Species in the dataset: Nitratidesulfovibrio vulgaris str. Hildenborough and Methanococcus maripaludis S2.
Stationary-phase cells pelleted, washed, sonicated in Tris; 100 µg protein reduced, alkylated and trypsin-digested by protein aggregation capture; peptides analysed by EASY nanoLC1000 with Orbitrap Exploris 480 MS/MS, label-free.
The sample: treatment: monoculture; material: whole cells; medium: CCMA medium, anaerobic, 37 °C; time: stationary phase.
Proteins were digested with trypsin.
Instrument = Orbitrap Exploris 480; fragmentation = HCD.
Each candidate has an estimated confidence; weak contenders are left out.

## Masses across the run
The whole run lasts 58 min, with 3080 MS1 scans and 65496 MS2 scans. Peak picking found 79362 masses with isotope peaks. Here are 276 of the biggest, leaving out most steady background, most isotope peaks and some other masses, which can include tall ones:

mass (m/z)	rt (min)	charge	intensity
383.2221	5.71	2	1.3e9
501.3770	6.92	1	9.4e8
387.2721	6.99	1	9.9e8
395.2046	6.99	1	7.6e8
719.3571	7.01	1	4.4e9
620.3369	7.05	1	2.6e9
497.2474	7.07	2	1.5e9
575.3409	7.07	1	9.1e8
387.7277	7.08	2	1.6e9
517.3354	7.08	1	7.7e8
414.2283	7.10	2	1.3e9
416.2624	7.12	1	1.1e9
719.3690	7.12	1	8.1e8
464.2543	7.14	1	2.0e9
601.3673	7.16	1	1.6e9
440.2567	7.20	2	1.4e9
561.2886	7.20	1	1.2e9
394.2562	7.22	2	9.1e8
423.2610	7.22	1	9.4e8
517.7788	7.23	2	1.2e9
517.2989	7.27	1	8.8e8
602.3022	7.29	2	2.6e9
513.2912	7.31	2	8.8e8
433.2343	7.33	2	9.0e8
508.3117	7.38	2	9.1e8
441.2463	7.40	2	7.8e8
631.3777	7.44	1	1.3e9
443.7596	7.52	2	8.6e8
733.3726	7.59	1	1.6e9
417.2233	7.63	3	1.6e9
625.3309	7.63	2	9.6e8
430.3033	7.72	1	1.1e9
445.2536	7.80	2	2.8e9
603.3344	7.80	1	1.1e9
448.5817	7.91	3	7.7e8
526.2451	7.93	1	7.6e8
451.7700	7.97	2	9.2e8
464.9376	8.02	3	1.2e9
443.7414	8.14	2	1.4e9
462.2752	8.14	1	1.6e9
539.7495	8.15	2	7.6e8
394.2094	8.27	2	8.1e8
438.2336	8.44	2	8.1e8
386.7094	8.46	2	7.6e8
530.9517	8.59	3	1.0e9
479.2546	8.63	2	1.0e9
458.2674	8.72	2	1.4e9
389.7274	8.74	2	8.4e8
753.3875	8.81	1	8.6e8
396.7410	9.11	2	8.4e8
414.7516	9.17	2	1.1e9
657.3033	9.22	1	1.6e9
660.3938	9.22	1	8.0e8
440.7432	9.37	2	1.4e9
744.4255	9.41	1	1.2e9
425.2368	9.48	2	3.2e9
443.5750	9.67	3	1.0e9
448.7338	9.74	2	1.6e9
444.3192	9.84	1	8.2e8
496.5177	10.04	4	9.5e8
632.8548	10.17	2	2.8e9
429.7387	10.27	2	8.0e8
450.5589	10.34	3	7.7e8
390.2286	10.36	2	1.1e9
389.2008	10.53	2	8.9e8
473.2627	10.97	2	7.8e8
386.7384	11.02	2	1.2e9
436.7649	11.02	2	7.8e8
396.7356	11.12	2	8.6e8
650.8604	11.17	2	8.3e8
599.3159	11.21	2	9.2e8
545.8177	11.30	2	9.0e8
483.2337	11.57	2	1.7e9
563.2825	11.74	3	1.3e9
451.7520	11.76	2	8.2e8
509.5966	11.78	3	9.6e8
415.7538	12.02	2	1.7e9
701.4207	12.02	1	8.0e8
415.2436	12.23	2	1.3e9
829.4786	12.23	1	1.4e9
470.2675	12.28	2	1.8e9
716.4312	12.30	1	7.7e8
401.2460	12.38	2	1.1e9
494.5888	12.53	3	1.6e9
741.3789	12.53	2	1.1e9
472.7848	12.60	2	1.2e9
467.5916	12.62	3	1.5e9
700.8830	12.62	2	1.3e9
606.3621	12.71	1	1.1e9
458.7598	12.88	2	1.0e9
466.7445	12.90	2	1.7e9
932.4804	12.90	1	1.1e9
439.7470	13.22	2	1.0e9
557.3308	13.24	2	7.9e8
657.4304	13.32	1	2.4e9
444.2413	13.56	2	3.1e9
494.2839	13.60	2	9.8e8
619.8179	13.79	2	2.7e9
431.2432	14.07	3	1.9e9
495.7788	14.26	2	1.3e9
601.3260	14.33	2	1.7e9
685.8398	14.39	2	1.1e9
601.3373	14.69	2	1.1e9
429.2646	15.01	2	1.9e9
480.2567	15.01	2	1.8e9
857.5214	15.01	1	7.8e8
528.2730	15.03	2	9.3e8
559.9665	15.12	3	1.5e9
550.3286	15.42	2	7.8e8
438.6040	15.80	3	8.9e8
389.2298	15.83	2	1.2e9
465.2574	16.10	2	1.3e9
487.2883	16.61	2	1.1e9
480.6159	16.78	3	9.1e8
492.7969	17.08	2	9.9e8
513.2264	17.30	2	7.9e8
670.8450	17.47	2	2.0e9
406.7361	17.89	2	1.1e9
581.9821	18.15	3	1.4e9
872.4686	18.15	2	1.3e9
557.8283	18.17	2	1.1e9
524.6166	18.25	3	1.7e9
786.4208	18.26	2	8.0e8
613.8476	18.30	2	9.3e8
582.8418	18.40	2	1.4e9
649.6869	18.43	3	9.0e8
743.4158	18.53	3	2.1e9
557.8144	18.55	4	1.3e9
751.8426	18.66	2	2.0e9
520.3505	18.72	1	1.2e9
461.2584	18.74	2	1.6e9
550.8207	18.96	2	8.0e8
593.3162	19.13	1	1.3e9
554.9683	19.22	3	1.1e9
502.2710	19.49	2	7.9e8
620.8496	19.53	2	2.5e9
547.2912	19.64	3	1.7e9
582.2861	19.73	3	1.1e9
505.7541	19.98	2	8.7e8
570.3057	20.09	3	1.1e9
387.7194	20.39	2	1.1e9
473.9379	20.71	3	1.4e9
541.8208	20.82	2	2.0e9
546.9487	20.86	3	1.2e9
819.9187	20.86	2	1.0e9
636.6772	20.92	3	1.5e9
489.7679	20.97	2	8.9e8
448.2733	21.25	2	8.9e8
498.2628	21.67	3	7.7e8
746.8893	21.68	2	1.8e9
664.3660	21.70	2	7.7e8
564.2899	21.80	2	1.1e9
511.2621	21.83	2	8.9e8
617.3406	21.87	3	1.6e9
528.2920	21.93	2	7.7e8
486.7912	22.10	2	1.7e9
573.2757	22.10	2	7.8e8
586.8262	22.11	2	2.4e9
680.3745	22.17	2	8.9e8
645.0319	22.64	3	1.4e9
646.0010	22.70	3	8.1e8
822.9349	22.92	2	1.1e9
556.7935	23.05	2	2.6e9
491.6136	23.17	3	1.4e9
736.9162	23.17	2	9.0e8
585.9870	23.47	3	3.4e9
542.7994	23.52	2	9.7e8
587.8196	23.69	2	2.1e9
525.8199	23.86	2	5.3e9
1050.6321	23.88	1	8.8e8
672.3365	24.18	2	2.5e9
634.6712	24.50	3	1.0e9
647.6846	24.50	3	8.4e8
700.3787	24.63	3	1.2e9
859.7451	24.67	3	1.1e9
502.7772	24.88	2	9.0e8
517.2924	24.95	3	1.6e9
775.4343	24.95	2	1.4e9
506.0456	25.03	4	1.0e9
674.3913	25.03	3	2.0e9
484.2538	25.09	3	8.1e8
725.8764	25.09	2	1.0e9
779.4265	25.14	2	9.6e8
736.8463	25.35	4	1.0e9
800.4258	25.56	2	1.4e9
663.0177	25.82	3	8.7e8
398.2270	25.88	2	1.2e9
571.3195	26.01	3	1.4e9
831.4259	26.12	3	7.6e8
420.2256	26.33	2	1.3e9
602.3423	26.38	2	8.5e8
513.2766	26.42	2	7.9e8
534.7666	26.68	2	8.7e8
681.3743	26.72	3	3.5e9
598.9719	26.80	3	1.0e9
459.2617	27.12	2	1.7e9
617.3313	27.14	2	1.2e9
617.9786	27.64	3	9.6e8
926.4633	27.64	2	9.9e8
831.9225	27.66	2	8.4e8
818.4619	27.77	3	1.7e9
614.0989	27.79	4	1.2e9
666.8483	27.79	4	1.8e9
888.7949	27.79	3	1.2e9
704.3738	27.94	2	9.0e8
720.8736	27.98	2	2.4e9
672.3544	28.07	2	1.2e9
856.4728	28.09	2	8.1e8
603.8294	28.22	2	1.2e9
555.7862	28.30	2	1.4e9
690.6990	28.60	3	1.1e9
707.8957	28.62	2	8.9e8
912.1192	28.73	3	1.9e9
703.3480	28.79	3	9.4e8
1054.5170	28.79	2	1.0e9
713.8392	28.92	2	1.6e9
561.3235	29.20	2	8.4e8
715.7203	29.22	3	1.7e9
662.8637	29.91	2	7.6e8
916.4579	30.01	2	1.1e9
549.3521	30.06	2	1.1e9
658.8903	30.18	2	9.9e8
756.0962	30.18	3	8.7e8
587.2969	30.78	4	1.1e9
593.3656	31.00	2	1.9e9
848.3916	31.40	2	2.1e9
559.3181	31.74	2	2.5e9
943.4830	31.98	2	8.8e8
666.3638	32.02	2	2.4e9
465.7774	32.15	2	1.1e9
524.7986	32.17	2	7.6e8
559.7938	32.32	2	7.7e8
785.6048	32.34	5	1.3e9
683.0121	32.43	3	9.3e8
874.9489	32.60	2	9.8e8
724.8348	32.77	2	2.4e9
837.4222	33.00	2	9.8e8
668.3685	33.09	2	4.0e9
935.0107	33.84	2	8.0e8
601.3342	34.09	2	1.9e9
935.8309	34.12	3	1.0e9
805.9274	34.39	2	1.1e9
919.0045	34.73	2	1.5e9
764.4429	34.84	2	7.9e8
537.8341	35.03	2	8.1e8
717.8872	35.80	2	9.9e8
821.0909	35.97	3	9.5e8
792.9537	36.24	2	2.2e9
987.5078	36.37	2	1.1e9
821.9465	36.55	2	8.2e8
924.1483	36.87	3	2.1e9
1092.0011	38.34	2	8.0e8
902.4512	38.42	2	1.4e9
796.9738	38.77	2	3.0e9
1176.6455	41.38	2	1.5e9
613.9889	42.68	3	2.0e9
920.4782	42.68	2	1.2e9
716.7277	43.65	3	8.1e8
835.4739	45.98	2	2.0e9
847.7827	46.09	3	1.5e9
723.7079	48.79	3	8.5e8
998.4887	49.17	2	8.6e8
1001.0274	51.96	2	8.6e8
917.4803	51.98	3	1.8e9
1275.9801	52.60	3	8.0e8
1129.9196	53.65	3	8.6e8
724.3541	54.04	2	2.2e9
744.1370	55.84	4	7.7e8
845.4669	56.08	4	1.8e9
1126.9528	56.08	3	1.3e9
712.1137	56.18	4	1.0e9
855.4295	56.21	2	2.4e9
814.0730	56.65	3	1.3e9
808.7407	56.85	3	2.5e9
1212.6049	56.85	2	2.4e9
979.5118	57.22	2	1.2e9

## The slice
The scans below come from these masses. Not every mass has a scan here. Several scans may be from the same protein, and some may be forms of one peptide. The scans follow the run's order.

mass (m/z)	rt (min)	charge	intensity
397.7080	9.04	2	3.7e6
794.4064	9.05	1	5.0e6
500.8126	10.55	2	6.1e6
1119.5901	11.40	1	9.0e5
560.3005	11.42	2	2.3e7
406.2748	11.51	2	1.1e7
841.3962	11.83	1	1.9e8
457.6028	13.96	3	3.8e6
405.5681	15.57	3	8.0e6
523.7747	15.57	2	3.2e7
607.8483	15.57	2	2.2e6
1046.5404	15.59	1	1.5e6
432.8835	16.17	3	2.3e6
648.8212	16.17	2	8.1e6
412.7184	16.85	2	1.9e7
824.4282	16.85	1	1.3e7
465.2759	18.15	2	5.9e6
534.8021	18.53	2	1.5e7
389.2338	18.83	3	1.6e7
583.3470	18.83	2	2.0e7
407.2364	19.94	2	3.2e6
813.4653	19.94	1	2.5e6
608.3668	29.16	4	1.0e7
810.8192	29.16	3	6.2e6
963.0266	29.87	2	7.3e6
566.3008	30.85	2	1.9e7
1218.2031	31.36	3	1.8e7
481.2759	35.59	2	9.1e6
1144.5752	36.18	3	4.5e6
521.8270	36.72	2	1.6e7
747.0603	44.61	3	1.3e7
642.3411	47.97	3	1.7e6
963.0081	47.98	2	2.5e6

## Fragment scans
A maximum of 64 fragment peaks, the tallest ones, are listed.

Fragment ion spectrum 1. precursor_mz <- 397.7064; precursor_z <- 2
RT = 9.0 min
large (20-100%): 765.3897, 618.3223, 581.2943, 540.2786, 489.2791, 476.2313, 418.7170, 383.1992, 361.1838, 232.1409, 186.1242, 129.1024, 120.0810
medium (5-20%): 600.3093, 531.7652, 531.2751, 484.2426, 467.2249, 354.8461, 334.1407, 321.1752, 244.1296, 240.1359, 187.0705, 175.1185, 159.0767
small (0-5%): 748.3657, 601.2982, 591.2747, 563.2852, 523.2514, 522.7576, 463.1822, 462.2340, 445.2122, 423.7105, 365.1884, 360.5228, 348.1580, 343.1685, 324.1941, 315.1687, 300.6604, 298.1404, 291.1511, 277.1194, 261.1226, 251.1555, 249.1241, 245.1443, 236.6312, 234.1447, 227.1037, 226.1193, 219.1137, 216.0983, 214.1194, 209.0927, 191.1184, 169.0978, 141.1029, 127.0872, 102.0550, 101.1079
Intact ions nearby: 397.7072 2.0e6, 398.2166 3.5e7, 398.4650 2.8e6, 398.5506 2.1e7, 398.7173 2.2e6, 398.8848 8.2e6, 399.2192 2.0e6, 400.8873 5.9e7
Suggested sequence: NVPYSSK 90%
Ions assigned: 234.1447 [y2] | 321.1752 [y3] | 484.2426 [y4] | 581.2943 [y5] | 291.1511 [y5 2+] | 214.1194 [b2] | 129.1024 [y1-H2O] | 563.2852 [y5-H2O] | 186.1242 [a2] | 101.1079 [K immonium]

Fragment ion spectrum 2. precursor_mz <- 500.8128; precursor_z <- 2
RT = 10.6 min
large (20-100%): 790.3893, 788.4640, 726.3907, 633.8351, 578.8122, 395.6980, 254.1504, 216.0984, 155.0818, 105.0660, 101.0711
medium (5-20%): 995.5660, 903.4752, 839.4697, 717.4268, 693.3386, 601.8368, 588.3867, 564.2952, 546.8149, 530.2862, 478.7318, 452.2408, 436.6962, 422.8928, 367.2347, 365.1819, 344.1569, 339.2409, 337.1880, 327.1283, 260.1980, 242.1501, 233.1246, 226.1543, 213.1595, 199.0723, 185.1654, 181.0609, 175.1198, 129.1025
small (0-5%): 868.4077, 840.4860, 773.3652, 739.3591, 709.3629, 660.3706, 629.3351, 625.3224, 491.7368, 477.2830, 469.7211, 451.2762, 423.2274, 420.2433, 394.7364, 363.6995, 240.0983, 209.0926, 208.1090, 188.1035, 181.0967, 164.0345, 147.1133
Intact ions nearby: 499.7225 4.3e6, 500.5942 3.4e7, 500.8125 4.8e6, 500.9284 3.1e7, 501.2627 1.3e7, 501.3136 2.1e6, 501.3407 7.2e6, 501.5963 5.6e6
Suggested sequence: VIAETIARK 80%
Ions assigned: 147.1133 [y1] | 588.3867 [y5] | 717.4268 [y6] | 788.4640 [y7] | 394.7364 [y7 2+] | 451.2762 [y8 2+] | 213.1595 [b2] | 129.1025 [y1-H2O] | 185.1654 [a2]
Probably co-isolated: SQQPGVLPENM[+15.9949]KR/3 at m/z 500.59, with 175.1198 [y1] | 216.0984 [b2] | 344.1569 [b3] | 564.2952 [y4] | 693.3386 [y5] | 790.3893 [y6] | 903.4752 [y7]

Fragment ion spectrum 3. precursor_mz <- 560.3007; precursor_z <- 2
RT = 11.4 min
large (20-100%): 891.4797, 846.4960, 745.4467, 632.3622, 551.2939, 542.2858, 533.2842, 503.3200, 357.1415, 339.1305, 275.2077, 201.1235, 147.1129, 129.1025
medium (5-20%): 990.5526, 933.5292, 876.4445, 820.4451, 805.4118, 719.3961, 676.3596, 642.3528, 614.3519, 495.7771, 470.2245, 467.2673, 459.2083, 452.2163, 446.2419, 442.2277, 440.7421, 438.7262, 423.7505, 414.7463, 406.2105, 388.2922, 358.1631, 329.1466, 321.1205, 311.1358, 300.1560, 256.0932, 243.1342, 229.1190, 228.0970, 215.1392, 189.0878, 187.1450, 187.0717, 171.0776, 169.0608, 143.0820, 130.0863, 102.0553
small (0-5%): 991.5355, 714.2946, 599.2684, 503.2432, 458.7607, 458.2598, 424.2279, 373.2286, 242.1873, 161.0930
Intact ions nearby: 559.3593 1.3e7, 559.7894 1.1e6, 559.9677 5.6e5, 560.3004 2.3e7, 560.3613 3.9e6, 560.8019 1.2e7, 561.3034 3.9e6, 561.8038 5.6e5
Suggested sequence: EGSTLEDIKK 99%
Ions assigned: 147.1129 [y1] | 275.2077 [y2] | 388.2922 [y3] | 503.3200 [y4] | 632.3622 [y5] | 745.4467 [y6] | 373.2286 [y6 2+] | 846.4960 [y7] | 423.7505 [y7 2+] | 933.5292 [y8] | 467.2673 [y8 2+] | 990.5526 [y9] | 495.7771 [y9 2+] | 187.0717 [b2] | 129.1025 [y1-H2O] | 130.0863 [y1-NH3] | 614.3519 [y5-H2O] | 414.7463 [y7-H2O 2+] | 458.2598 [y8-H2O 2+] | 169.0608 [b2-H2O] | 256.0932 [b3-H2O] | 357.1415 [b4-H2O] | 470.2245 [b5-H2O] | 599.2684 [b6-H2O] | 714.2946 [b7-H2O] | 102.0553 [a1] | 551.2939 [parent-H2O 2+] | 161.0930 [ST-CO internal] | 171.0776 [ST-H2O internal] | 187.1450 [TL-CO internal] | 189.0878 [ST internal] | 201.1235 [DI-CO internal] | 215.1392 [TL internal] | 229.1190 [DI internal] | 242.1873 [IK internal] | 243.1342 [LE internal] | 358.1631 [LED internal] | 459.2083 [TLED internal] | 458.7607 [y8-H2O 2+ isotope]

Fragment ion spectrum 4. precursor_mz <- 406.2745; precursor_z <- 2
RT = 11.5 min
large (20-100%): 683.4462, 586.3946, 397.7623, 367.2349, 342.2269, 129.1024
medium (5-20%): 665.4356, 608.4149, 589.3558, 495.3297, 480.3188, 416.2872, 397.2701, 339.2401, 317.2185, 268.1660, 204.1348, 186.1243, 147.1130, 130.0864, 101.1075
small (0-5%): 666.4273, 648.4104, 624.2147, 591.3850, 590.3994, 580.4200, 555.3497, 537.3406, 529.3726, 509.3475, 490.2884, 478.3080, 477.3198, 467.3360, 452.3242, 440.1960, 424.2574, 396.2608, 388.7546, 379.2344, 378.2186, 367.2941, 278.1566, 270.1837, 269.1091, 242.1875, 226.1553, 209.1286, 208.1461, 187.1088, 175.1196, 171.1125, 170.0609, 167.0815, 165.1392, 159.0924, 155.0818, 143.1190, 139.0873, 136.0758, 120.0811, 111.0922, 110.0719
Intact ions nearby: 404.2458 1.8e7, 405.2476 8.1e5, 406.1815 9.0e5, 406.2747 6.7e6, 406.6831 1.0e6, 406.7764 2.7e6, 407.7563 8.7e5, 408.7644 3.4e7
Suggested sequence: KPGLVIGK 99%
Ions assigned: 147.1130 [y1] | 204.1348 [y2] | 317.2185 [y3] | 416.2872 [y4] | 529.3726 [y5] | 586.3946 [y6] | 683.4462 [y7] | 342.2269 [y7 2+] | 226.1553 [b2] | 396.2608 [b4] | 495.3297 [b5] | 608.4149 [b6] | 665.4356 [b7] | 129.1024 [y1-H2O] | 130.0864 [y1-NH3] | 186.1243 [y2-H2O] | 187.1088 [y2-NH3] | 208.1461 [b2-H2O] | 209.1286 [b2-NH3] | 379.2344 [b4-NH3] | 477.3198 [b5-H2O] | 478.3080 [b5-NH3] | 590.3994 [b6-H2O] | 591.3850 [b6-NH3] | 648.4104 [b7-NH3] | 101.1075 [a1] | 467.3360 [a5] | 580.4200 [a6] | 397.2701 [parent-H2O 2+] | 397.7623 [parent-NH3 2+] | 143.1190 [GL-CO internal] | 155.0818 [PG internal] | 171.1125 [GL internal] | 268.1660 [PGL internal] | 270.1837 [GLV internal] | 367.2349 [PGLV internal] | 480.3188 [PGLVI internal] | 537.3406 [PGLVIG internal]

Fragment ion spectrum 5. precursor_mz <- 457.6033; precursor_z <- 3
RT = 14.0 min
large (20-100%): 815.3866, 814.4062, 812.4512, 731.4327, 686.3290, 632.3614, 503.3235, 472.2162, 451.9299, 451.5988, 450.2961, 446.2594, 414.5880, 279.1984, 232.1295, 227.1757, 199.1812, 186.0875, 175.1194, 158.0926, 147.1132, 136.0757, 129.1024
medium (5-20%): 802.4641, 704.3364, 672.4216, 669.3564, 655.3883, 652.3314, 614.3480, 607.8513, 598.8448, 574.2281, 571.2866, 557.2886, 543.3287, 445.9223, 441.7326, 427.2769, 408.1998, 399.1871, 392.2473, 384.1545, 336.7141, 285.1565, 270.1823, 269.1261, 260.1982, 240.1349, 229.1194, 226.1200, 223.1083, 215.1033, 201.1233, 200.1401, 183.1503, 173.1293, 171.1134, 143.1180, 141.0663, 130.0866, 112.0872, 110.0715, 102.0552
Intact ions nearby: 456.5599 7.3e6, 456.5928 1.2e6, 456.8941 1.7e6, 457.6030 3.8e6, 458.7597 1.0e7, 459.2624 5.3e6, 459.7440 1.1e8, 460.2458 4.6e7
Suggested sequence: ERADVKDILRR 99%
Ions assigned: 175.1194 [y1] | 279.1984 [y4 2+] | 672.4216 [y5] | 336.7141 [y5 2+] | 450.2961 [y7 2+] | 543.3287 [y9 2+] | 414.5880 [y10 3+] | 472.2162 [b4] | 571.2866 [b5] | 814.4062 [b7] | 598.8448 [b10 2+] | 158.0926 [y1-NH3] | 427.2769 [y3-NH3] | 655.3883 [y5-NH3] | 392.2473 [y6-NH3 2+] | 269.1261 [b2-NH3] | 399.1871 [b7-NH3 2+] | 102.0552 [a1] | 451.5988 [parent-H2O 3+] | 451.9299 [parent-NH3 3+] | 112.0872 [R-NH3 immonium]

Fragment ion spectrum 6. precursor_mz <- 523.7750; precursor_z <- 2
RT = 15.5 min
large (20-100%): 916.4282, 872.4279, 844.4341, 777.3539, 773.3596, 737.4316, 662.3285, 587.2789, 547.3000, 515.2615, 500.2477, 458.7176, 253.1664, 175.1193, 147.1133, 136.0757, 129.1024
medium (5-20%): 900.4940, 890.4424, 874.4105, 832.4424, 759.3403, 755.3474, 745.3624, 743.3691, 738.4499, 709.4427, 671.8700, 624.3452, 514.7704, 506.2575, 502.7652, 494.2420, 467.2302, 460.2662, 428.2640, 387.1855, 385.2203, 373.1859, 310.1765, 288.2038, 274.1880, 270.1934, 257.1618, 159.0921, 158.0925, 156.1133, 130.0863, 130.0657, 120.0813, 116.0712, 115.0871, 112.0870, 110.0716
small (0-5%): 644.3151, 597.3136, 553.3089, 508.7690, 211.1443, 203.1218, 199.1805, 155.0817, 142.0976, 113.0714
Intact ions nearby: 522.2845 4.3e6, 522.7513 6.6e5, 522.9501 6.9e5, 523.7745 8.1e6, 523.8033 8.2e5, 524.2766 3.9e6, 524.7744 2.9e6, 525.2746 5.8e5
Suggested sequence: LRDDSWVR 99%
Ions assigned: 175.1193 [y1] | 274.1880 [y2] | 460.2662 [y3] | 547.3000 [y4] | 662.3285 [y5] | 777.3539 [y6] | 467.2302 [y7 2+] | 270.1934 [b2] | 385.2203 [b3] | 500.2477 [b4] | 587.2789 [b5] | 773.3596 [b6] | 387.1855 [b6 2+] | 872.4279 [b7] | 158.0925 [y1-NH3] | 257.1618 [y2-NH3] | 644.3151 [y5-H2O] | 759.3403 [y6-H2O] | 916.4282 [y7-NH3] | 458.7176 [y7-NH3 2+] | 253.1664 [b2-NH3] | 755.3474 [b6-H2O] | 745.3624 [a6] | 844.4341 [a7] | 514.7704 [parent-H2O 2+] | 515.2615 [parent-NH3 2+] | 373.1859 [SWV internal] | 112.0870 [R-NH3 immonium] | 159.0921 [W immonium]

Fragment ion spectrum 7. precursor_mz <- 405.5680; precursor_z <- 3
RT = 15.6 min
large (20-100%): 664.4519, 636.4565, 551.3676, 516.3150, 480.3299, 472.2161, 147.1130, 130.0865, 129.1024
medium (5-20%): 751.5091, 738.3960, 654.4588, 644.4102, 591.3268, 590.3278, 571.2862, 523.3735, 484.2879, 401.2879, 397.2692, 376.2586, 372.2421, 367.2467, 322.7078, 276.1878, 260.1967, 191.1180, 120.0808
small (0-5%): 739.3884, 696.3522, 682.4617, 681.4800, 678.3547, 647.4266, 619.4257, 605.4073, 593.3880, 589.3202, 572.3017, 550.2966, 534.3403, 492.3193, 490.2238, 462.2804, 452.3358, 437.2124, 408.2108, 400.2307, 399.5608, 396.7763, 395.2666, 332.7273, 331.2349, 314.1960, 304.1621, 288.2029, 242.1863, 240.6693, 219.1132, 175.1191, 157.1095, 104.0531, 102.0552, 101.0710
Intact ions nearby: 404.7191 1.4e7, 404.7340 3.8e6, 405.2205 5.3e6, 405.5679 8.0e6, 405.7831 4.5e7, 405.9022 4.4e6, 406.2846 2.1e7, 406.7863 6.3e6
Relative to scan 5, this peptide measures about 156.11 Da lighter. The peaks in common include scan 5's b4, b5 and y1. Shifted by that mass, divided by the ion's charge: scan 5's y5 to 516.3150 (y4 here), y7 2+ to 372.2421 (y6 2+ here).
Suggested sequence: ERADVKDILR 90%
Ions assigned: 175.1191 [y1] | 288.2029 [y2] | 401.2879 [y3] | 516.3150 [y4] | 644.4102 [y5] | 322.7078 [y5 2+] | 372.2421 [y6 2+] | 472.2161 [b4] | 571.2862 [b5] | 157.1095 [y1-H2O] | 314.1960 [y5-NH3 2+] | 102.0552 [a1] | 399.5608 [parent-H2O 3+]

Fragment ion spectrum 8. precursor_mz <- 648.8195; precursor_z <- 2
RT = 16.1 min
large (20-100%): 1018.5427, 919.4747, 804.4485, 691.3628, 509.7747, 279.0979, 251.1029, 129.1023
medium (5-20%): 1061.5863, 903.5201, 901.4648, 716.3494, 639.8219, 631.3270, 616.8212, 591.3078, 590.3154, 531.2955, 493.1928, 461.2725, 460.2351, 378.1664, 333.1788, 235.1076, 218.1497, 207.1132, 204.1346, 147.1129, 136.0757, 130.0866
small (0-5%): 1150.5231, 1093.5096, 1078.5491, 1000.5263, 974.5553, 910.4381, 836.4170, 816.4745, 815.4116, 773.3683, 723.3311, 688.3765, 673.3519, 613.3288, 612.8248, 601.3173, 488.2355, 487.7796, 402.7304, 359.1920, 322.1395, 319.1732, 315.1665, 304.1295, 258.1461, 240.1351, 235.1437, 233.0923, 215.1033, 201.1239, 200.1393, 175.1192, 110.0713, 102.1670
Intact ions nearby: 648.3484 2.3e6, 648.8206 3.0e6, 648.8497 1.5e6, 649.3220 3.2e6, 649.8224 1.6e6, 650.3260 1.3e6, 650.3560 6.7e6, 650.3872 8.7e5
Suggested sequence: DYVDITEKEGK 99%
Ions assigned: 147.1129 [y1] | 204.1346 [y2] | 333.1788 [y3] | 461.2725 [y4] | 590.3154 [y5] | 691.3628 [y6] | 804.4485 [y7] | 402.7304 [y7 2+] | 919.4747 [y8] | 1018.5427 [y9] | 509.7747 [y9 2+] | 591.3078 [y10 2+] | 279.0979 [b2] | 378.1664 [b3] | 493.1928 [b4] | 1093.5096 [b9] | 1150.5231 [b10] | 129.1023 [y1-H2O] | 130.0866 [y1-NH3] | 315.1665 [y3-H2O] | 673.3519 [y6-H2O] | 901.4648 [y8-H2O] | 1000.5263 [y9-H2O] | 251.1029 [a2] | 215.1033 [VD internal] | 240.1351 [EK-H2O internal] | 258.1461 [EK internal] | 359.1920 [TEK internal] | 488.2355 [TEKE internal] | 136.0757 [Y immonium]
Probably co-isolated: AYSASKDILEAK/2 at m/z 648.35, with 218.1497 [y2] | 235.1076 [b2] | 322.1395 [b3] | 723.3311 [b7] | 836.4170 [b8] | 903.5201 [y8] | 974.5553 [y9] | 1061.5863 [y10] | 1078.5491 [b10]

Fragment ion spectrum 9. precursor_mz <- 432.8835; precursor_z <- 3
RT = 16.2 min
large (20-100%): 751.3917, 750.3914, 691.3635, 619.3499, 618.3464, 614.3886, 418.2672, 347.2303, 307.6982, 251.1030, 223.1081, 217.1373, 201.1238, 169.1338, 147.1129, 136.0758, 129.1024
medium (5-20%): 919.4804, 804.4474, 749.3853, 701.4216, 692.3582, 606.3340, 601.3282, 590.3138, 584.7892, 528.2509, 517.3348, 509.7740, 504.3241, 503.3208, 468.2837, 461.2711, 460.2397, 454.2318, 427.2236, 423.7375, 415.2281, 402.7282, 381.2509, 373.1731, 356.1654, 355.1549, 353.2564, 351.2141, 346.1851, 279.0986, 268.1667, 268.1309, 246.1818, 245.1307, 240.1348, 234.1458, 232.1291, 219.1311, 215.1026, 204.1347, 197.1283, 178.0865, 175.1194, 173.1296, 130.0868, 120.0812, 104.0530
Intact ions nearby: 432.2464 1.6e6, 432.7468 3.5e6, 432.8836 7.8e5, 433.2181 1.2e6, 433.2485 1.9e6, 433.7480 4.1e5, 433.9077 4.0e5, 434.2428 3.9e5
Same neutral mass as scan 8, in a different charge state and at about the same time. The peaks in common include that scan's y2, y4, y5, y6, y7, y7 2+, y8 and y9 2+.
Suggested sequence: DYVDITEKEGK 99%
Ions assigned: 147.1129 [y1] | 204.1347 [y2] | 461.2711 [y4] | 590.3138 [y5] | 691.3635 [y6] | 346.1851 [y6 2+] | 804.4474 [y7] | 402.7282 [y7 2+] | 919.4804 [y8] | 460.2397 [y8 2+] | 509.7740 [y9 2+] | 279.0986 [b2] | 129.1024 [y1-H2O] | 130.0868 [y1-NH3] | 251.1030 [a2] | 136.0758 [Y immonium]
Probably co-isolated: IMDGVTVK/2 at m/z 431.74, with 245.1307 [b2] | 246.1818 [y2] | 347.2303 [y3] | 503.3208 [y5] | 618.3464 [y6] | 749.3853 [y7]

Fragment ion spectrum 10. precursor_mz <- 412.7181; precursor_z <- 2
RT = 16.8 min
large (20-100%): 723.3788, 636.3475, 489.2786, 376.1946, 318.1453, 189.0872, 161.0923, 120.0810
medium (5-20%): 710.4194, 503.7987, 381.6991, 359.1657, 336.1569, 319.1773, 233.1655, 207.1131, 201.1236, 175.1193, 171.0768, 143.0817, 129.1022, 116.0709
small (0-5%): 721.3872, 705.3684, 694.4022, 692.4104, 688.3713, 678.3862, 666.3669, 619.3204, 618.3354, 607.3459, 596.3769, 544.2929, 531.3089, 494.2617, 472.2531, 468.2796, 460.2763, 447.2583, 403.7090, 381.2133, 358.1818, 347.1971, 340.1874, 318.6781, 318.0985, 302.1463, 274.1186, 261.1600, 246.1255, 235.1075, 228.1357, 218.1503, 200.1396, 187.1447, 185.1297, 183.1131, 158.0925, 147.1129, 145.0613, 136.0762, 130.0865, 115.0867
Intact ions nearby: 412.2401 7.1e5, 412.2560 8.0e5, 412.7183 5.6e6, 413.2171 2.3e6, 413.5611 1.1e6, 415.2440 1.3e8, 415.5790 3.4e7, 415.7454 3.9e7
Suggested sequence: TSFLGGSR 99%
Ions assigned: 175.1193 [y1] | 376.1946 [y4] | 489.2786 [y5] | 636.3475 [y6] | 318.6781 [y6 2+] | 723.3788 [y7] | 189.0872 [b2] | 336.1569 [b3] | 158.0925 [y1-NH3] | 302.1463 [y3-NH3] | 358.1818 [y4-H2O] | 359.1657 [y4-NH3] | 472.2531 [y5-NH3] | 618.3354 [y6-H2O] | 619.3204 [y6-NH3] | 705.3684 [y7-H2O] | 171.0768 [b2-H2O] | 318.1453 [b3-H2O] | 161.0923 [a2] | 403.7090 [parent-H2O 2+] | 145.0613 [GS internal] | 207.1131 [SF-CO internal] | 228.1357 [LGG internal] | 233.1655 [FL-CO internal] | 235.1075 [SF internal] | 261.1600 [FL internal] | 120.0810 [F immonium]

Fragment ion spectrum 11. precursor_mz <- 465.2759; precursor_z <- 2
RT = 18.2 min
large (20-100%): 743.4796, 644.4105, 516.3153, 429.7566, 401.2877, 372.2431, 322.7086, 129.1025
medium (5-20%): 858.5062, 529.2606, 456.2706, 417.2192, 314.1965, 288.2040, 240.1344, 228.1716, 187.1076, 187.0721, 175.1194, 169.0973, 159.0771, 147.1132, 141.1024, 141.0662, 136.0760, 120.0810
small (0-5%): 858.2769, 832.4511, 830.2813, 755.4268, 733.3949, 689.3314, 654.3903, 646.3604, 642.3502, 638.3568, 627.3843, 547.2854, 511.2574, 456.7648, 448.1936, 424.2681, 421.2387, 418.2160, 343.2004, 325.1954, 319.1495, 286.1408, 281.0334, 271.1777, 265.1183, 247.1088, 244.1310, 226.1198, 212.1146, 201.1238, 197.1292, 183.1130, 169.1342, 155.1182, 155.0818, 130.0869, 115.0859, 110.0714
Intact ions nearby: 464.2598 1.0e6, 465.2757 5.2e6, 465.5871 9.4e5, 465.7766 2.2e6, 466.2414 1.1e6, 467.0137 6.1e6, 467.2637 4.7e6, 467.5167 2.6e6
Relative to scan 7, the neutral mass is about 285.14 Da lighter. Recurring here: scan 7's y1, y2, y3, y4, y5, y5 2+ and y6 2+. Moved by the same mass: that scan's b4 to 187.0721 (b2 here), b5 to 286.1408 (b3 here).
Suggested sequence: ADVKDILR 99%
Ions assigned: 175.1194 [y1] | 288.2040 [y2] | 401.2877 [y3] | 516.3153 [y4] | 644.4105 [y5] | 322.7086 [y5 2+] | 743.4796 [y6] | 372.2431 [y6 2+] | 858.5062 [y7] | 429.7566 [y7 2+] | 187.0721 [b2] | 286.1408 [b3] | 529.2606 [b5] | 642.3502 [b6] | 755.4268 [b7] | 271.1777 [y2-NH3] | 627.3843 [y5-NH3] | 314.1965 [y5-NH3 2+] | 421.2387 [y7-NH3 2+] | 511.2574 [b5-H2O] | 159.0771 [a2] | 456.2706 [parent-H2O 2+] | 456.7648 [parent-NH3 2+] | 228.1716 [VK internal] | 244.1310 [KD internal] | 343.2004 [DVK internal]

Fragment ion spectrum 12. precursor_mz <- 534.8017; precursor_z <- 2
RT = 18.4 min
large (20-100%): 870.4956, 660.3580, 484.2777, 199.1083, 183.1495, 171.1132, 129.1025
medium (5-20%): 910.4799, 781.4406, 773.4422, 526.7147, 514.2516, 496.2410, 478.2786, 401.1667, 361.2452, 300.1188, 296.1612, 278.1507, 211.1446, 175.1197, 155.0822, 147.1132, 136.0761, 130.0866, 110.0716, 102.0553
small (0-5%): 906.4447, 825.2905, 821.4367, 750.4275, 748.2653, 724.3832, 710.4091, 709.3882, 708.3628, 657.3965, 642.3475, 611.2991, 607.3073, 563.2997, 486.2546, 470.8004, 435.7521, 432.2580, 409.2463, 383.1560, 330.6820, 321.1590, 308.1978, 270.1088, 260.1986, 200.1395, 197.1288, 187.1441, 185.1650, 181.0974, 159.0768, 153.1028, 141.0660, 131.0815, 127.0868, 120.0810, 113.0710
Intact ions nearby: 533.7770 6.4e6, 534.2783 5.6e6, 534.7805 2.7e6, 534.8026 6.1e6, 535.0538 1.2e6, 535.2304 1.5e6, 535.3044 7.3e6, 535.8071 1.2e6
Suggested sequence: TPPIPSDTIK 99%
Ions assigned: 147.1132 [y1] | 260.1986 [y2] | 361.2452 [y3] | 563.2997 [y5] | 660.3580 [y6] | 330.6820 [y6 2+] | 773.4422 [y7] | 870.4956 [y8] | 435.7521 [y8 2+] | 484.2777 [y9 2+] | 199.1083 [b2] | 296.1612 [b3] | 409.2463 [b4] | 708.3628 [b7] | 129.1025 [y1-H2O] | 130.0866 [y1-NH3] | 642.3475 [y6-H2O] | 181.0974 [b2-H2O] | 278.1507 [b3-H2O] | 171.1132 [a2] | 183.1495 [PI-CO internal] | 211.1446 [PI internal] | 300.1188 [PSD internal] | 308.1978 [PPI internal] | 401.1667 [PSDT internal] | 514.2516 [PSDTI internal] | 607.3073 [PPIPSD internal]

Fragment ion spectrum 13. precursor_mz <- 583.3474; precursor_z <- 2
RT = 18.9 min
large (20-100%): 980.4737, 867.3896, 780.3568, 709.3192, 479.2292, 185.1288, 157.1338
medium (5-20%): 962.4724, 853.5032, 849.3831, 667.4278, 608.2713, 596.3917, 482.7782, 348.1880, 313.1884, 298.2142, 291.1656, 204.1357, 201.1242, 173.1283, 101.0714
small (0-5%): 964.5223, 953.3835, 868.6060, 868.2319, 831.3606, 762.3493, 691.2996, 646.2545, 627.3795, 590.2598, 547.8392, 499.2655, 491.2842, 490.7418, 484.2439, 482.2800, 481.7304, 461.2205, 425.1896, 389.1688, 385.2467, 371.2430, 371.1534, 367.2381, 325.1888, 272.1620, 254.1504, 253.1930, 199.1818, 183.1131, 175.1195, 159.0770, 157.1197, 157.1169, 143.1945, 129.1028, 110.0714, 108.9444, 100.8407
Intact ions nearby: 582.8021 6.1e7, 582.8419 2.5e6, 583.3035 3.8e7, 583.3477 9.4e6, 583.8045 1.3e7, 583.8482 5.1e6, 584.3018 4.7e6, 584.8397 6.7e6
Suggested sequence: AIQWAPKPVR 99%
Ions assigned: 175.1195 [y1] | 371.2430 [y3] | 596.3917 [y5] | 667.4278 [y6] | 853.5032 [y7] | 491.2842 [y8 2+] | 185.1288 [b2] | 313.1884 [b3] | 499.2655 [b4] | 964.5223 [y8-NH3] | 482.7782 [y8-NH3 2+] | 157.1338 [a2] | 101.0714 [Q immonium]
Probably co-isolated: AIISATEMGSGK/2 at m/z 582.80, with 204.1357 [y2] | 291.1656 [y3] | 298.2142 [b3] | 348.1880 [y4] | 385.2467 [b4] | 479.2292 [y5] | 608.2713 [y6] | 709.3192 [y7] | 780.3568 [y8] | 867.3896 [y9] | 980.4737 [y10]

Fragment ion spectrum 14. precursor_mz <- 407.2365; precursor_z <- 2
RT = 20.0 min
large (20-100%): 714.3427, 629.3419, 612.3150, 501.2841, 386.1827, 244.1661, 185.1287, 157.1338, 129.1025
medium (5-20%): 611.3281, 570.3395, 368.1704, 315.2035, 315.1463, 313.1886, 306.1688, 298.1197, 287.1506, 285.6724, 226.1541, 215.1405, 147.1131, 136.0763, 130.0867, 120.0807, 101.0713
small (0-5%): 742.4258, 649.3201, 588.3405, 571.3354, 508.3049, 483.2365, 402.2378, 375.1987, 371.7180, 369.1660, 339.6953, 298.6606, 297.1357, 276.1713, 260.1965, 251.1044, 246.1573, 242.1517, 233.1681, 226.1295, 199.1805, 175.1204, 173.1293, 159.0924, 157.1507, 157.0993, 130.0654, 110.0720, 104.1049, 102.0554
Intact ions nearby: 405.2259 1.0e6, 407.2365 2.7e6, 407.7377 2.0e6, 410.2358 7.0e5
Against scan 13, this peptide measures about 352.22 Da lighter. Recurring here: scan 13's b2 and b3. Moved by the same mass: that scan's y5 to 244.1661 (y2 here), y6 to 315.2035 (y3 here), y7 to 501.2841 (y4 here).
Suggested sequence: AIQWAPK 99%
Ions assigned: 147.1131 [y1] | 244.1661 [y2] | 315.2035 [y3] | 501.2841 [y4] | 629.3419 [y5] | 742.4258 [y6] | 371.7180 [y6 2+] | 185.1287 [b2] | 313.1886 [b3] | 129.1025 [y1-H2O] | 130.0867 [y1-NH3] | 226.1541 [y2-H2O] | 612.3150 [y5-NH3] | 157.1338 [a2] | 242.1517 [IQ internal] | 287.1506 [QW-CO internal] | 315.1463 [QW internal] | 386.1827 [QWA internal] | 483.2365 [QWAP internal] | 101.0713 [Q immonium] | 159.0924 [W immonium]

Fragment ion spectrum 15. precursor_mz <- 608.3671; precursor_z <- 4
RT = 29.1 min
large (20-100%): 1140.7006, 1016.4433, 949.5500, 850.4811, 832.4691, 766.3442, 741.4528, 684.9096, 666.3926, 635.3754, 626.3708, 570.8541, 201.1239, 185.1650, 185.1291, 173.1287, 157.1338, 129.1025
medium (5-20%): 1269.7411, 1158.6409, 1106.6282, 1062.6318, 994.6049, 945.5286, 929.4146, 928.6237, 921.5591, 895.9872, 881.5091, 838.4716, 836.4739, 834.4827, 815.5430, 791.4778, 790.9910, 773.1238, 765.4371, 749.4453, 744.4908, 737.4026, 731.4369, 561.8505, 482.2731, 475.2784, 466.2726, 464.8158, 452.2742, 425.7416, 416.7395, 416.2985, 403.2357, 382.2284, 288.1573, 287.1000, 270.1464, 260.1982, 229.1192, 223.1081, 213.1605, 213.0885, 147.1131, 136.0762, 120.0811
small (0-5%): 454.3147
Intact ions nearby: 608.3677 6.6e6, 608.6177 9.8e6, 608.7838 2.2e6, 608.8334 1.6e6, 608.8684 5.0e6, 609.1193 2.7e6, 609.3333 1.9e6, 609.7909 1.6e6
Suggested sequence: LAIRPDPSVLVEPDIAKDKILK 99%
Ions assigned: 147.1131 [y1] | 260.1982 [y2] | 815.5430 [y7] | 928.6237 [y8] | 464.8158 [y8 2+] | 1140.7006 [y10] | 570.8541 [y10 2+] | 1269.7411 [y11] | 635.3754 [y11 2+] | 684.9096 [y12 2+] | 741.4528 [y13 2+] | 790.9910 [y14 2+] | 749.4453 [y20 3+] | 773.1238 [y21 3+] | 185.1291 [b2] | 454.3147 [b4] | 666.3926 [b6] | 382.2284 [b7 2+] | 850.4811 [b8] | 425.7416 [b8 2+] | 949.5500 [b9] | 475.2784 [b9 2+] | 1062.6318 [b10] | 129.1025 [y1-H2O] | 561.8505 [y10-H2O 2+] | 626.3708 [y11-H2O 2+] | 832.4691 [b8-H2O] | 416.7395 [b8-H2O 2+] | 466.2726 [b9-H2O 2+] | 157.1338 [a2] | 921.5591 [a9] | 185.1650 [VL-CO internal] | 201.1239 [VE-CO internal] | 213.0885 [PD internal] | 213.1605 [VL internal] | 229.1192 [VE internal] | 482.2731 [IRPD internal]

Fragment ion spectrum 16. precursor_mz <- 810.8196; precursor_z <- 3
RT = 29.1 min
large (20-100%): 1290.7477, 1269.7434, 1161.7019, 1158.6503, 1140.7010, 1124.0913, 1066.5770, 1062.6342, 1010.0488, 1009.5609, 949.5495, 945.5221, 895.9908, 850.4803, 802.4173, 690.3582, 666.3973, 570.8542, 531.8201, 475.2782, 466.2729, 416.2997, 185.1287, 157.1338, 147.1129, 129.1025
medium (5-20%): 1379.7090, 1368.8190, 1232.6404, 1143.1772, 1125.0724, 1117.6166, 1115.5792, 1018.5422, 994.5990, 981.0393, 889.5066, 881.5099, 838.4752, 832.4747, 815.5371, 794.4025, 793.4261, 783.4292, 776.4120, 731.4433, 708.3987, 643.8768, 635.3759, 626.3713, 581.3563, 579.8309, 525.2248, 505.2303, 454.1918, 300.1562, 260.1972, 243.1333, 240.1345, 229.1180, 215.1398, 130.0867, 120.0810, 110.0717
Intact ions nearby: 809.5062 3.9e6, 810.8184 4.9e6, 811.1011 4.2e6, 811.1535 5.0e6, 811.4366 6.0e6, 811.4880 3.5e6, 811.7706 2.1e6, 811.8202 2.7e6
Same neutral mass as scan 15, at another charge and at about the same time. The peaks in common include that scan's b10, y1, y2, y7, y10, y10 2+, y11 and y11 2+.
Suggested sequence: LAIRPDPSVLVEPDIAKDKILK 90%
Ions assigned: 147.1129 [y1] | 260.1972 [y2] | 815.5371 [y7] | 1140.7010 [y10] | 570.8542 [y10 2+] | 1269.7434 [y11] | 635.3759 [y11 2+] | 1368.8190 [y12] | 185.1287 [b2] | 666.3973 [b6] | 850.4803 [b8] | 949.5495 [b9] | 475.2782 [b9 2+] | 1062.6342 [b10] | 531.8201 [b10 2+] | 1161.7019 [b11] | 581.3563 [b11 2+] | 1290.7477 [b12] | 129.1025 [y1-H2O] | 130.0867 [y1-NH3] | 626.3713 [y11-H2O 2+] | 832.4747 [b8-H2O] | 466.2729 [b9-H2O 2+] | 157.1338 [a2] | 229.1180 [VE internal] | 300.1562 [DIA internal]

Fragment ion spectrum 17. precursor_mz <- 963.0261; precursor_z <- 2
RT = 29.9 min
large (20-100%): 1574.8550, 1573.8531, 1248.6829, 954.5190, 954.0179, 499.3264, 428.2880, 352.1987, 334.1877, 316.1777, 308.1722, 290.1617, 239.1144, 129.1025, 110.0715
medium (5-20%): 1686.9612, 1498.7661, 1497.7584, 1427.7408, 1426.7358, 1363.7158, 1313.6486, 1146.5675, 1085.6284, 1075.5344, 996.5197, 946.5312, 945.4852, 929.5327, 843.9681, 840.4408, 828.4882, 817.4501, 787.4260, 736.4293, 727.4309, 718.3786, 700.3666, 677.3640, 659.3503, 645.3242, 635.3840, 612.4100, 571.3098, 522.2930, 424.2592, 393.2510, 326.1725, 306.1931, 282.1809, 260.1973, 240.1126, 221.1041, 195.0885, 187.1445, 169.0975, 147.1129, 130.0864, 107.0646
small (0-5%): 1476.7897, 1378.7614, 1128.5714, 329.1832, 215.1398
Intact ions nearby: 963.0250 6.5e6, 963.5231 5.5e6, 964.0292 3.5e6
Suggested sequence: HTIPLDYGVTTDIAPAIK 99%
Ions assigned: 147.1129 [y1] | 260.1973 [y2] | 428.2880 [y4] | 499.3264 [y5] | 612.4100 [y6] | 727.4309 [y7] | 828.4882 [y8] | 929.5327 [y9] | 1085.6284 [y11] | 1248.6829 [y12] | 1363.7158 [y13] | 1476.7897 [y14] | 1573.8531 [y15] | 787.4260 [y15 2+] | 1686.9612 [y16] | 843.9681 [y16 2+] | 239.1144 [b2] | 352.1987 [b3] | 677.3640 [b6] | 840.4408 [b7] | 996.5197 [b9] | 1313.6486 [b12] | 1426.7358 [b13] | 1497.7584 [b14] | 129.1025 [y1-H2O] | 130.0864 [y1-NH3] | 221.1041 [b2-H2O] | 334.1877 [b3-H2O] | 659.3503 [b6-H2O] | 954.0179 [parent-H2O 2+] | 954.5190 [parent-NH3 2+] | 169.0975 [AP internal] | 187.1445 [TI-CO internal] | 215.1398 [TI internal] | 282.1809 [IAP internal] | 326.1725 [PLD internal] | 645.3242 [PLDYGV internal] | 110.0715 [H immonium] | 1427.7408 [b13 isotope] | 1498.7661 [b14 isotope] | 1574.8550 [y15 isotope]

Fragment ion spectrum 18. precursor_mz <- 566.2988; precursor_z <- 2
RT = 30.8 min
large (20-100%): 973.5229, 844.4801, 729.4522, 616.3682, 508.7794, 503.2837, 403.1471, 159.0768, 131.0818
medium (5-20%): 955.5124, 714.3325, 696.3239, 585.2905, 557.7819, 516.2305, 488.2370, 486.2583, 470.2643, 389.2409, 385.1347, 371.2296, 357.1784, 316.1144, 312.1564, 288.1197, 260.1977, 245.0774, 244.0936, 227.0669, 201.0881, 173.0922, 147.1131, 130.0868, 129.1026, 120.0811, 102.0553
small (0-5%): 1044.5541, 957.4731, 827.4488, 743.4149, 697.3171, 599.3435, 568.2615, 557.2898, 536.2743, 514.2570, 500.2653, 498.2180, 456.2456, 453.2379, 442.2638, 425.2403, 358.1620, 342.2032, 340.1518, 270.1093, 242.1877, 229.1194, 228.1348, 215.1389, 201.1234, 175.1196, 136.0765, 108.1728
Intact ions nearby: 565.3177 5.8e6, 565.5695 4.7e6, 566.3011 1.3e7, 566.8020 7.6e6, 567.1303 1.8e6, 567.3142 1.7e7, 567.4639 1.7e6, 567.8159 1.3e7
Suggested sequence: SAEDILNEIK 99%
Ions assigned: 147.1131 [y1] | 260.1977 [y2] | 389.2409 [y3] | 503.2837 [y4] | 616.3682 [y5] | 729.4522 [y6] | 844.4801 [y7] | 973.5229 [y8] | 1044.5541 [y9] | 159.0768 [b2] | 288.1197 [b3] | 403.1471 [b4] | 516.2305 [b5] | 129.1026 [y1-H2O] | 130.0868 [y1-NH3] | 242.1877 [y2-H2O] | 371.2296 [y3-H2O] | 486.2583 [y4-NH3] | 599.3435 [y5-NH3] | 827.4488 [y7-NH3] | 955.5124 [y8-H2O] | 270.1093 [b3-H2O] | 385.1347 [b4-H2O] | 498.2180 [b5-H2O] | 131.0818 [a2] | 488.2370 [a5] | 557.2898 [parent-H2O 2+] | 557.7819 [parent-NH3 2+] | 173.0922 [AE-CO internal] | 201.0881 [AE internal] | 201.1234 [DI-CO internal] | 227.0669 [ED-H2O internal] | 228.1348 [LN internal] | 229.1194 [DI internal] | 244.0936 [NE internal] | 245.0774 [ED internal] | 316.1144 [AED internal] | 340.1518 [EDI-H2O internal] | 342.2032 [DIL internal] | 357.1784 [LNE internal] | 358.1620 [EDI internal] | 456.2456 [DILN internal] | 470.2643 [ILNE internal] | 102.0553 [E immonium]

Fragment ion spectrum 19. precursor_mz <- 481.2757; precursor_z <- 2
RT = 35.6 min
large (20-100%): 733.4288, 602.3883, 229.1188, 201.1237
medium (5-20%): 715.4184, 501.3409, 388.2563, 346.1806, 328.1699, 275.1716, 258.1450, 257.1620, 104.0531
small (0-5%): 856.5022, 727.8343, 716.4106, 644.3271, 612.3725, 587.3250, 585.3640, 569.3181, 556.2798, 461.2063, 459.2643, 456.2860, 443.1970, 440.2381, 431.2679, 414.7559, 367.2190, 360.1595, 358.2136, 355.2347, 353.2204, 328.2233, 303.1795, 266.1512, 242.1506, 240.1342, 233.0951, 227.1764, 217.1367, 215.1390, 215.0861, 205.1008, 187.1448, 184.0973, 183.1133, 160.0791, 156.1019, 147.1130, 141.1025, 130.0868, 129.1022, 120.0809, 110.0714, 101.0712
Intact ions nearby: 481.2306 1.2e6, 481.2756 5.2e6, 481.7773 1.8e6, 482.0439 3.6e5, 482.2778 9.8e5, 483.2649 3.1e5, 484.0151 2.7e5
Suggested sequence: DLMTLLQK 99%
Ions assigned: 147.1130 [y1] | 275.1716 [y2] | 388.2563 [y3] | 501.3409 [y4] | 602.3883 [y5] | 733.4288 [y6] | 367.2190 [y6 2+] | 229.1188 [b2] | 360.1595 [b3] | 461.2063 [b4] | 129.1022 [y1-H2O] | 130.0868 [y1-NH3] | 257.1620 [y2-H2O] | 258.1450 [y2-NH3] | 585.3640 [y5-NH3] | 715.4184 [y6-H2O] | 358.2136 [y6-H2O 2+] | 414.7559 [y7-H2O 2+] | 443.1970 [b4-H2O] | 556.2798 [b5-H2O] | 201.1237 [a2] | 187.1448 [TL-CO internal] | 205.1008 [MT-CO internal] | 215.0861 [MT-H2O internal] | 215.1390 [TL internal] | 227.1764 [LL internal] | 233.0951 [MT internal] | 242.1506 [LQ internal] | 328.1699 [LMT-H2O internal] | 328.2233 [TLL internal] | 346.1806 [LMT internal] | 355.2347 [LLQ internal] | 456.2860 [TLLQ internal] | 459.2643 [LMTL internal] | 101.0712 [Q immonium] | 104.0531 [M immonium]

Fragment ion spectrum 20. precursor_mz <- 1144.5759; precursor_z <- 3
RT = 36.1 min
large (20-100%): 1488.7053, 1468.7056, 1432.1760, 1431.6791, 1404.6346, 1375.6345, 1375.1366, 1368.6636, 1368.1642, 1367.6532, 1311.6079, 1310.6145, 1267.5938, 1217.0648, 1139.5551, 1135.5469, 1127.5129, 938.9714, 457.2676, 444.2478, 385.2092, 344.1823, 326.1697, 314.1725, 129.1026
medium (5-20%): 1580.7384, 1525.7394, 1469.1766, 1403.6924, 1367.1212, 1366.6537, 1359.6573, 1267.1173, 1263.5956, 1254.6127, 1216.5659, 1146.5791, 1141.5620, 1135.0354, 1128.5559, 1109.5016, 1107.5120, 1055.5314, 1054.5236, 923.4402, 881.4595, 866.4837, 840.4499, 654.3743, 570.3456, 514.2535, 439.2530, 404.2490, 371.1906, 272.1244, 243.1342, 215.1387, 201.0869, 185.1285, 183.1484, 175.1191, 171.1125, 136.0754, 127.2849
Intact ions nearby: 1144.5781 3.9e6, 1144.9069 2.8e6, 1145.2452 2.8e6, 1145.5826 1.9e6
Suggested sequence: no reliable match

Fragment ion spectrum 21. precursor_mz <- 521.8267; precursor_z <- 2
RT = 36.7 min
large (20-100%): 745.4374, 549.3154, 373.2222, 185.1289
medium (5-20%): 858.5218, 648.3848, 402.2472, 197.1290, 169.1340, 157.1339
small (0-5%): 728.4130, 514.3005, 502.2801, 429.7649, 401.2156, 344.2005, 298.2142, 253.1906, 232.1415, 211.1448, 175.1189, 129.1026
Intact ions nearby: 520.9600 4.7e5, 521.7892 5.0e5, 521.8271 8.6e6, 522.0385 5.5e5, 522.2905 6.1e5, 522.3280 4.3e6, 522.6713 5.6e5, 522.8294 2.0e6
Suggested sequence: AIIPVFGIGR 99%
Ions assigned: 175.1189 [y1] | 232.1415 [y2] | 402.2472 [y4] | 549.3154 [y5] | 648.3848 [y6] | 745.4374 [y7] | 373.2222 [y7 2+] | 858.5218 [y8] | 429.7649 [y8 2+] | 185.1289 [b2] | 298.2142 [b3] | 728.4130 [y7-NH3] | 157.1339 [a2] | 169.1340 [PV-CO internal] | 197.1290 [PV internal] | 211.1448 [IP internal] | 344.2005 [PVF internal] | 514.3005 [PVFGI internal]

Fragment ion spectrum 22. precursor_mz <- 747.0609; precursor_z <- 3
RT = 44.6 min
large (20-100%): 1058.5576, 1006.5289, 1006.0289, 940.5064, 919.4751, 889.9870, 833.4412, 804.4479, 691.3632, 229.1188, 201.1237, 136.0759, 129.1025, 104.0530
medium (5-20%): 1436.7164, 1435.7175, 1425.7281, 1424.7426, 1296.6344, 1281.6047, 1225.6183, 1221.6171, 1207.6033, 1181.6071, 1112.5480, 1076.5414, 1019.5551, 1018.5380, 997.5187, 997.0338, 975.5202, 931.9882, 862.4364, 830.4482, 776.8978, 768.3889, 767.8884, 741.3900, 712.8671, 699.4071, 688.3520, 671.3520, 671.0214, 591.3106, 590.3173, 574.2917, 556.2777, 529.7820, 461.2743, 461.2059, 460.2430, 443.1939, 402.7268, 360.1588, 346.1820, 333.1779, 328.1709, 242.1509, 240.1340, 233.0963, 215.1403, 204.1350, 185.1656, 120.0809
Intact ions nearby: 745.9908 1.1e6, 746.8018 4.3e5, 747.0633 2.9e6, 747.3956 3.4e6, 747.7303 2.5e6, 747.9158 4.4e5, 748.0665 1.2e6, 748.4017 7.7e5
Against scan 9, this peptide measures about 942.53 Da heavier. Shared peaks include that scan's y4, y5, y6, y6 2+, y7, y7 2+, y8 and y8 2+. Shifted by that mass: scan 9's b2 to 1221.6171 (b10 here).
Suggested sequence: DLMTLLQKDYVDITEKEGK 99%
Ions assigned: 204.1350 [y2] | 333.1779 [y3] | 461.2743 [y4] | 590.3173 [y5] | 691.3632 [y6] | 346.1820 [y6 2+] | 804.4479 [y7] | 402.7268 [y7 2+] | 919.4751 [y8] | 460.2430 [y8 2+] | 1018.5380 [y9] | 1181.6071 [y10] | 591.3106 [y10 2+] | 1296.6344 [y11] | 1424.7426 [y12] | 712.8671 [y12 2+] | 776.8978 [y13 2+] | 833.4412 [y14 2+] | 889.9870 [y15 2+] | 940.5064 [y16 2+] | 1006.0289 [y17 2+] | 671.0214 [y17 3+] | 229.1188 [b2] | 360.1588 [b3] | 461.2059 [b4] | 574.2917 [b5] | 1058.5576 [b9] | 529.7820 [b9 2+] | 1221.6171 [b10] | 1435.7175 [b12] | 129.1025 [y1-H2O] | 767.8884 [y13-H2O 2+] | 768.3889 [y13-NH3 2+] | 931.9882 [y16-NH3 2+] | 997.5187 [y17-NH3 2+] | 443.1939 [b4-H2O] | 556.2777 [b5-H2O] | 201.1237 [a2] | 741.3900 [parent-NH3 3+] | 215.1403 [TL internal] | 233.0963 [MT internal] | 242.1509 [LQ internal] | 104.0530 [M immonium] | 136.0759 [Y immonium] | 671.3520 [y17 3+ isotope] | 1006.5289 [y17 2+ isotope] | 1436.7164 [b12 isotope]

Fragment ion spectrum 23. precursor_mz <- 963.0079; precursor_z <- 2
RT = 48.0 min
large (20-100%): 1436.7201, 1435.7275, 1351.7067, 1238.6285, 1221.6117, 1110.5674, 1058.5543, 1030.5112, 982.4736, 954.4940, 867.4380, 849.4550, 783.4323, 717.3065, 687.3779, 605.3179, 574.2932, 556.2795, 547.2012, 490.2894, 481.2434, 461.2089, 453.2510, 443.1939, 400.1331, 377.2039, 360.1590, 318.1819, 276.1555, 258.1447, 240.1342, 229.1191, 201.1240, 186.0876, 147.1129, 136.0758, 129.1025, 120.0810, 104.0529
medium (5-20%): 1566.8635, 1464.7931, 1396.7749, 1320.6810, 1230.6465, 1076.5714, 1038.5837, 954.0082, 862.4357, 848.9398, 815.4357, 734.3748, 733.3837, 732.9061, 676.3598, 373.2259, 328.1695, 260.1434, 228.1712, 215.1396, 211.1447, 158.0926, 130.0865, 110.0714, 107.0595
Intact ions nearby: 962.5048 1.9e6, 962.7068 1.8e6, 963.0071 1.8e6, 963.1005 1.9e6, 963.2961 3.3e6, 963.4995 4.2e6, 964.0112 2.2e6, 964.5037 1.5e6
Against scan 22, this peptide measures about 314.16 Da lighter. The peaks in common include that scan's b2, b3, b4, b5, b9, b10 and b12. Shifted by that mass: that scan's y4 to 147.1129 (y1 here), y5 to 276.1555 (y2 here), y6 to 377.2039 (y3 here), y7 to 490.2894 (y4 here), y8 to 605.3179 (y5 here).
Suggested sequence: DLMTLLQKDYVDITEK 99%
Ions assigned: 147.1129 [y1] | 276.1555 [y2] | 377.2039 [y3] | 490.2894 [y4] | 605.3179 [y5] | 867.4380 [y7] | 982.4736 [y8] | 1110.5674 [y9] | 1238.6285 [y10] | 1351.7067 [y11] | 676.3598 [y11 2+] | 1464.7931 [y12] | 732.9061 [y12 2+] | 783.4323 [y13 2+] | 848.9398 [y14 2+] | 229.1191 [b2] | 360.1590 [b3] | 461.2089 [b4] | 574.2932 [b5] | 687.3779 [b6] | 815.4357 [b7] | 1058.5543 [b9] | 1221.6117 [b10] | 1320.6810 [b11] | 1435.7275 [b12] | 129.1025 [y1-H2O] | 130.0865 [y1-NH3] | 258.1447 [y2-H2O] | 443.1939 [b4-H2O] | 556.2795 [b5-H2O] | 201.1240 [a2] | 954.0082 [parent-H2O 2+] | 954.4940 [parent-NH3 2+] | 215.1396 [TL internal] | 104.0529 [M immonium] | 136.0758 [Y immonium] | 1436.7201 [b12 isotope]

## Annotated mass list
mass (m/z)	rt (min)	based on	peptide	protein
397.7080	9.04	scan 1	NVPYSSK	fttA
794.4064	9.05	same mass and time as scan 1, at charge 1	NVPYSSK	fttA
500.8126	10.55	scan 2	VIAETIARK (uncertain)	fttA, if the peptide is right
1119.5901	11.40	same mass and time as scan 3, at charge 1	EGSTLEDIKK	fttA
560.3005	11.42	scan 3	EGSTLEDIKK	fttA
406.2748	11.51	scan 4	KPGLVIGK	fttA
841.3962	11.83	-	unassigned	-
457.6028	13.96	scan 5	ERADVKDILRR	fttA
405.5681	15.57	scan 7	ERADVKDILR	fttA
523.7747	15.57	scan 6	LRDDSWVR	fttA
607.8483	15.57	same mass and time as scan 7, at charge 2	ERADVKDILR	fttA
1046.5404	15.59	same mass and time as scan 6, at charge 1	LRDDSWVR	fttA
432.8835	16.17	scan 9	DYVDITEKEGK	fttA
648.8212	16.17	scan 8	DYVDITEKEGK	fttA
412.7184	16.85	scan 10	TSFLGGSR	fttA
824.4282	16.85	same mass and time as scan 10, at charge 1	TSFLGGSR	fttA
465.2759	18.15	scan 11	ADVKDILR	fttA
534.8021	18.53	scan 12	TPPIPSDTIK	fttA
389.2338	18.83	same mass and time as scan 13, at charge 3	AIQWAPKPVR	fttA
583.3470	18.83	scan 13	AIQWAPKPVR	fttA
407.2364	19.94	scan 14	AIQWAPK	fttA
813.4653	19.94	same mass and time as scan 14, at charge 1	AIQWAPK	fttA
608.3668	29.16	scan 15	LAIRPDPSVLVEPDIAKDKILK	fttA
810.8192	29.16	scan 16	LAIRPDPSVLVEPDIAKDKILK	fttA
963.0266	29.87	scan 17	HTIPLDYGVTTDIAPAIK	fttA
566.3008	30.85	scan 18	SAEDILNEIK	fttA
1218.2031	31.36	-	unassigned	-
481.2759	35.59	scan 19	DLMTLLQK	fttA
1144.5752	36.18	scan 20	unassigned	-
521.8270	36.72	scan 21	AIIPVFGIGR	fttA
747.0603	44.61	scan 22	DLMTLLQKDYVDITEKEGK	fttA
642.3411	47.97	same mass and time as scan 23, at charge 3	DLMTLLQKDYVDITEK	fttA
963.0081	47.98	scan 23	DLMTLLQKDYVDITEK	fttA

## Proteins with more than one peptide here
- Scans 1, 3, 4, 5, 6, 7, 8, 9, 10, 11, 12, 13, 14, 15, 16, 17, 18, 19, 21, 22 and 23: 19 peptides of Transcription termination factor FttA (fttA, Q6LZD5). These scans cover residues 2-11, 60-81, 107-144, 153-163, 174-189, 270-295, 303-320 and 410-419 of its 635 residues. Scan 2 may belong here too.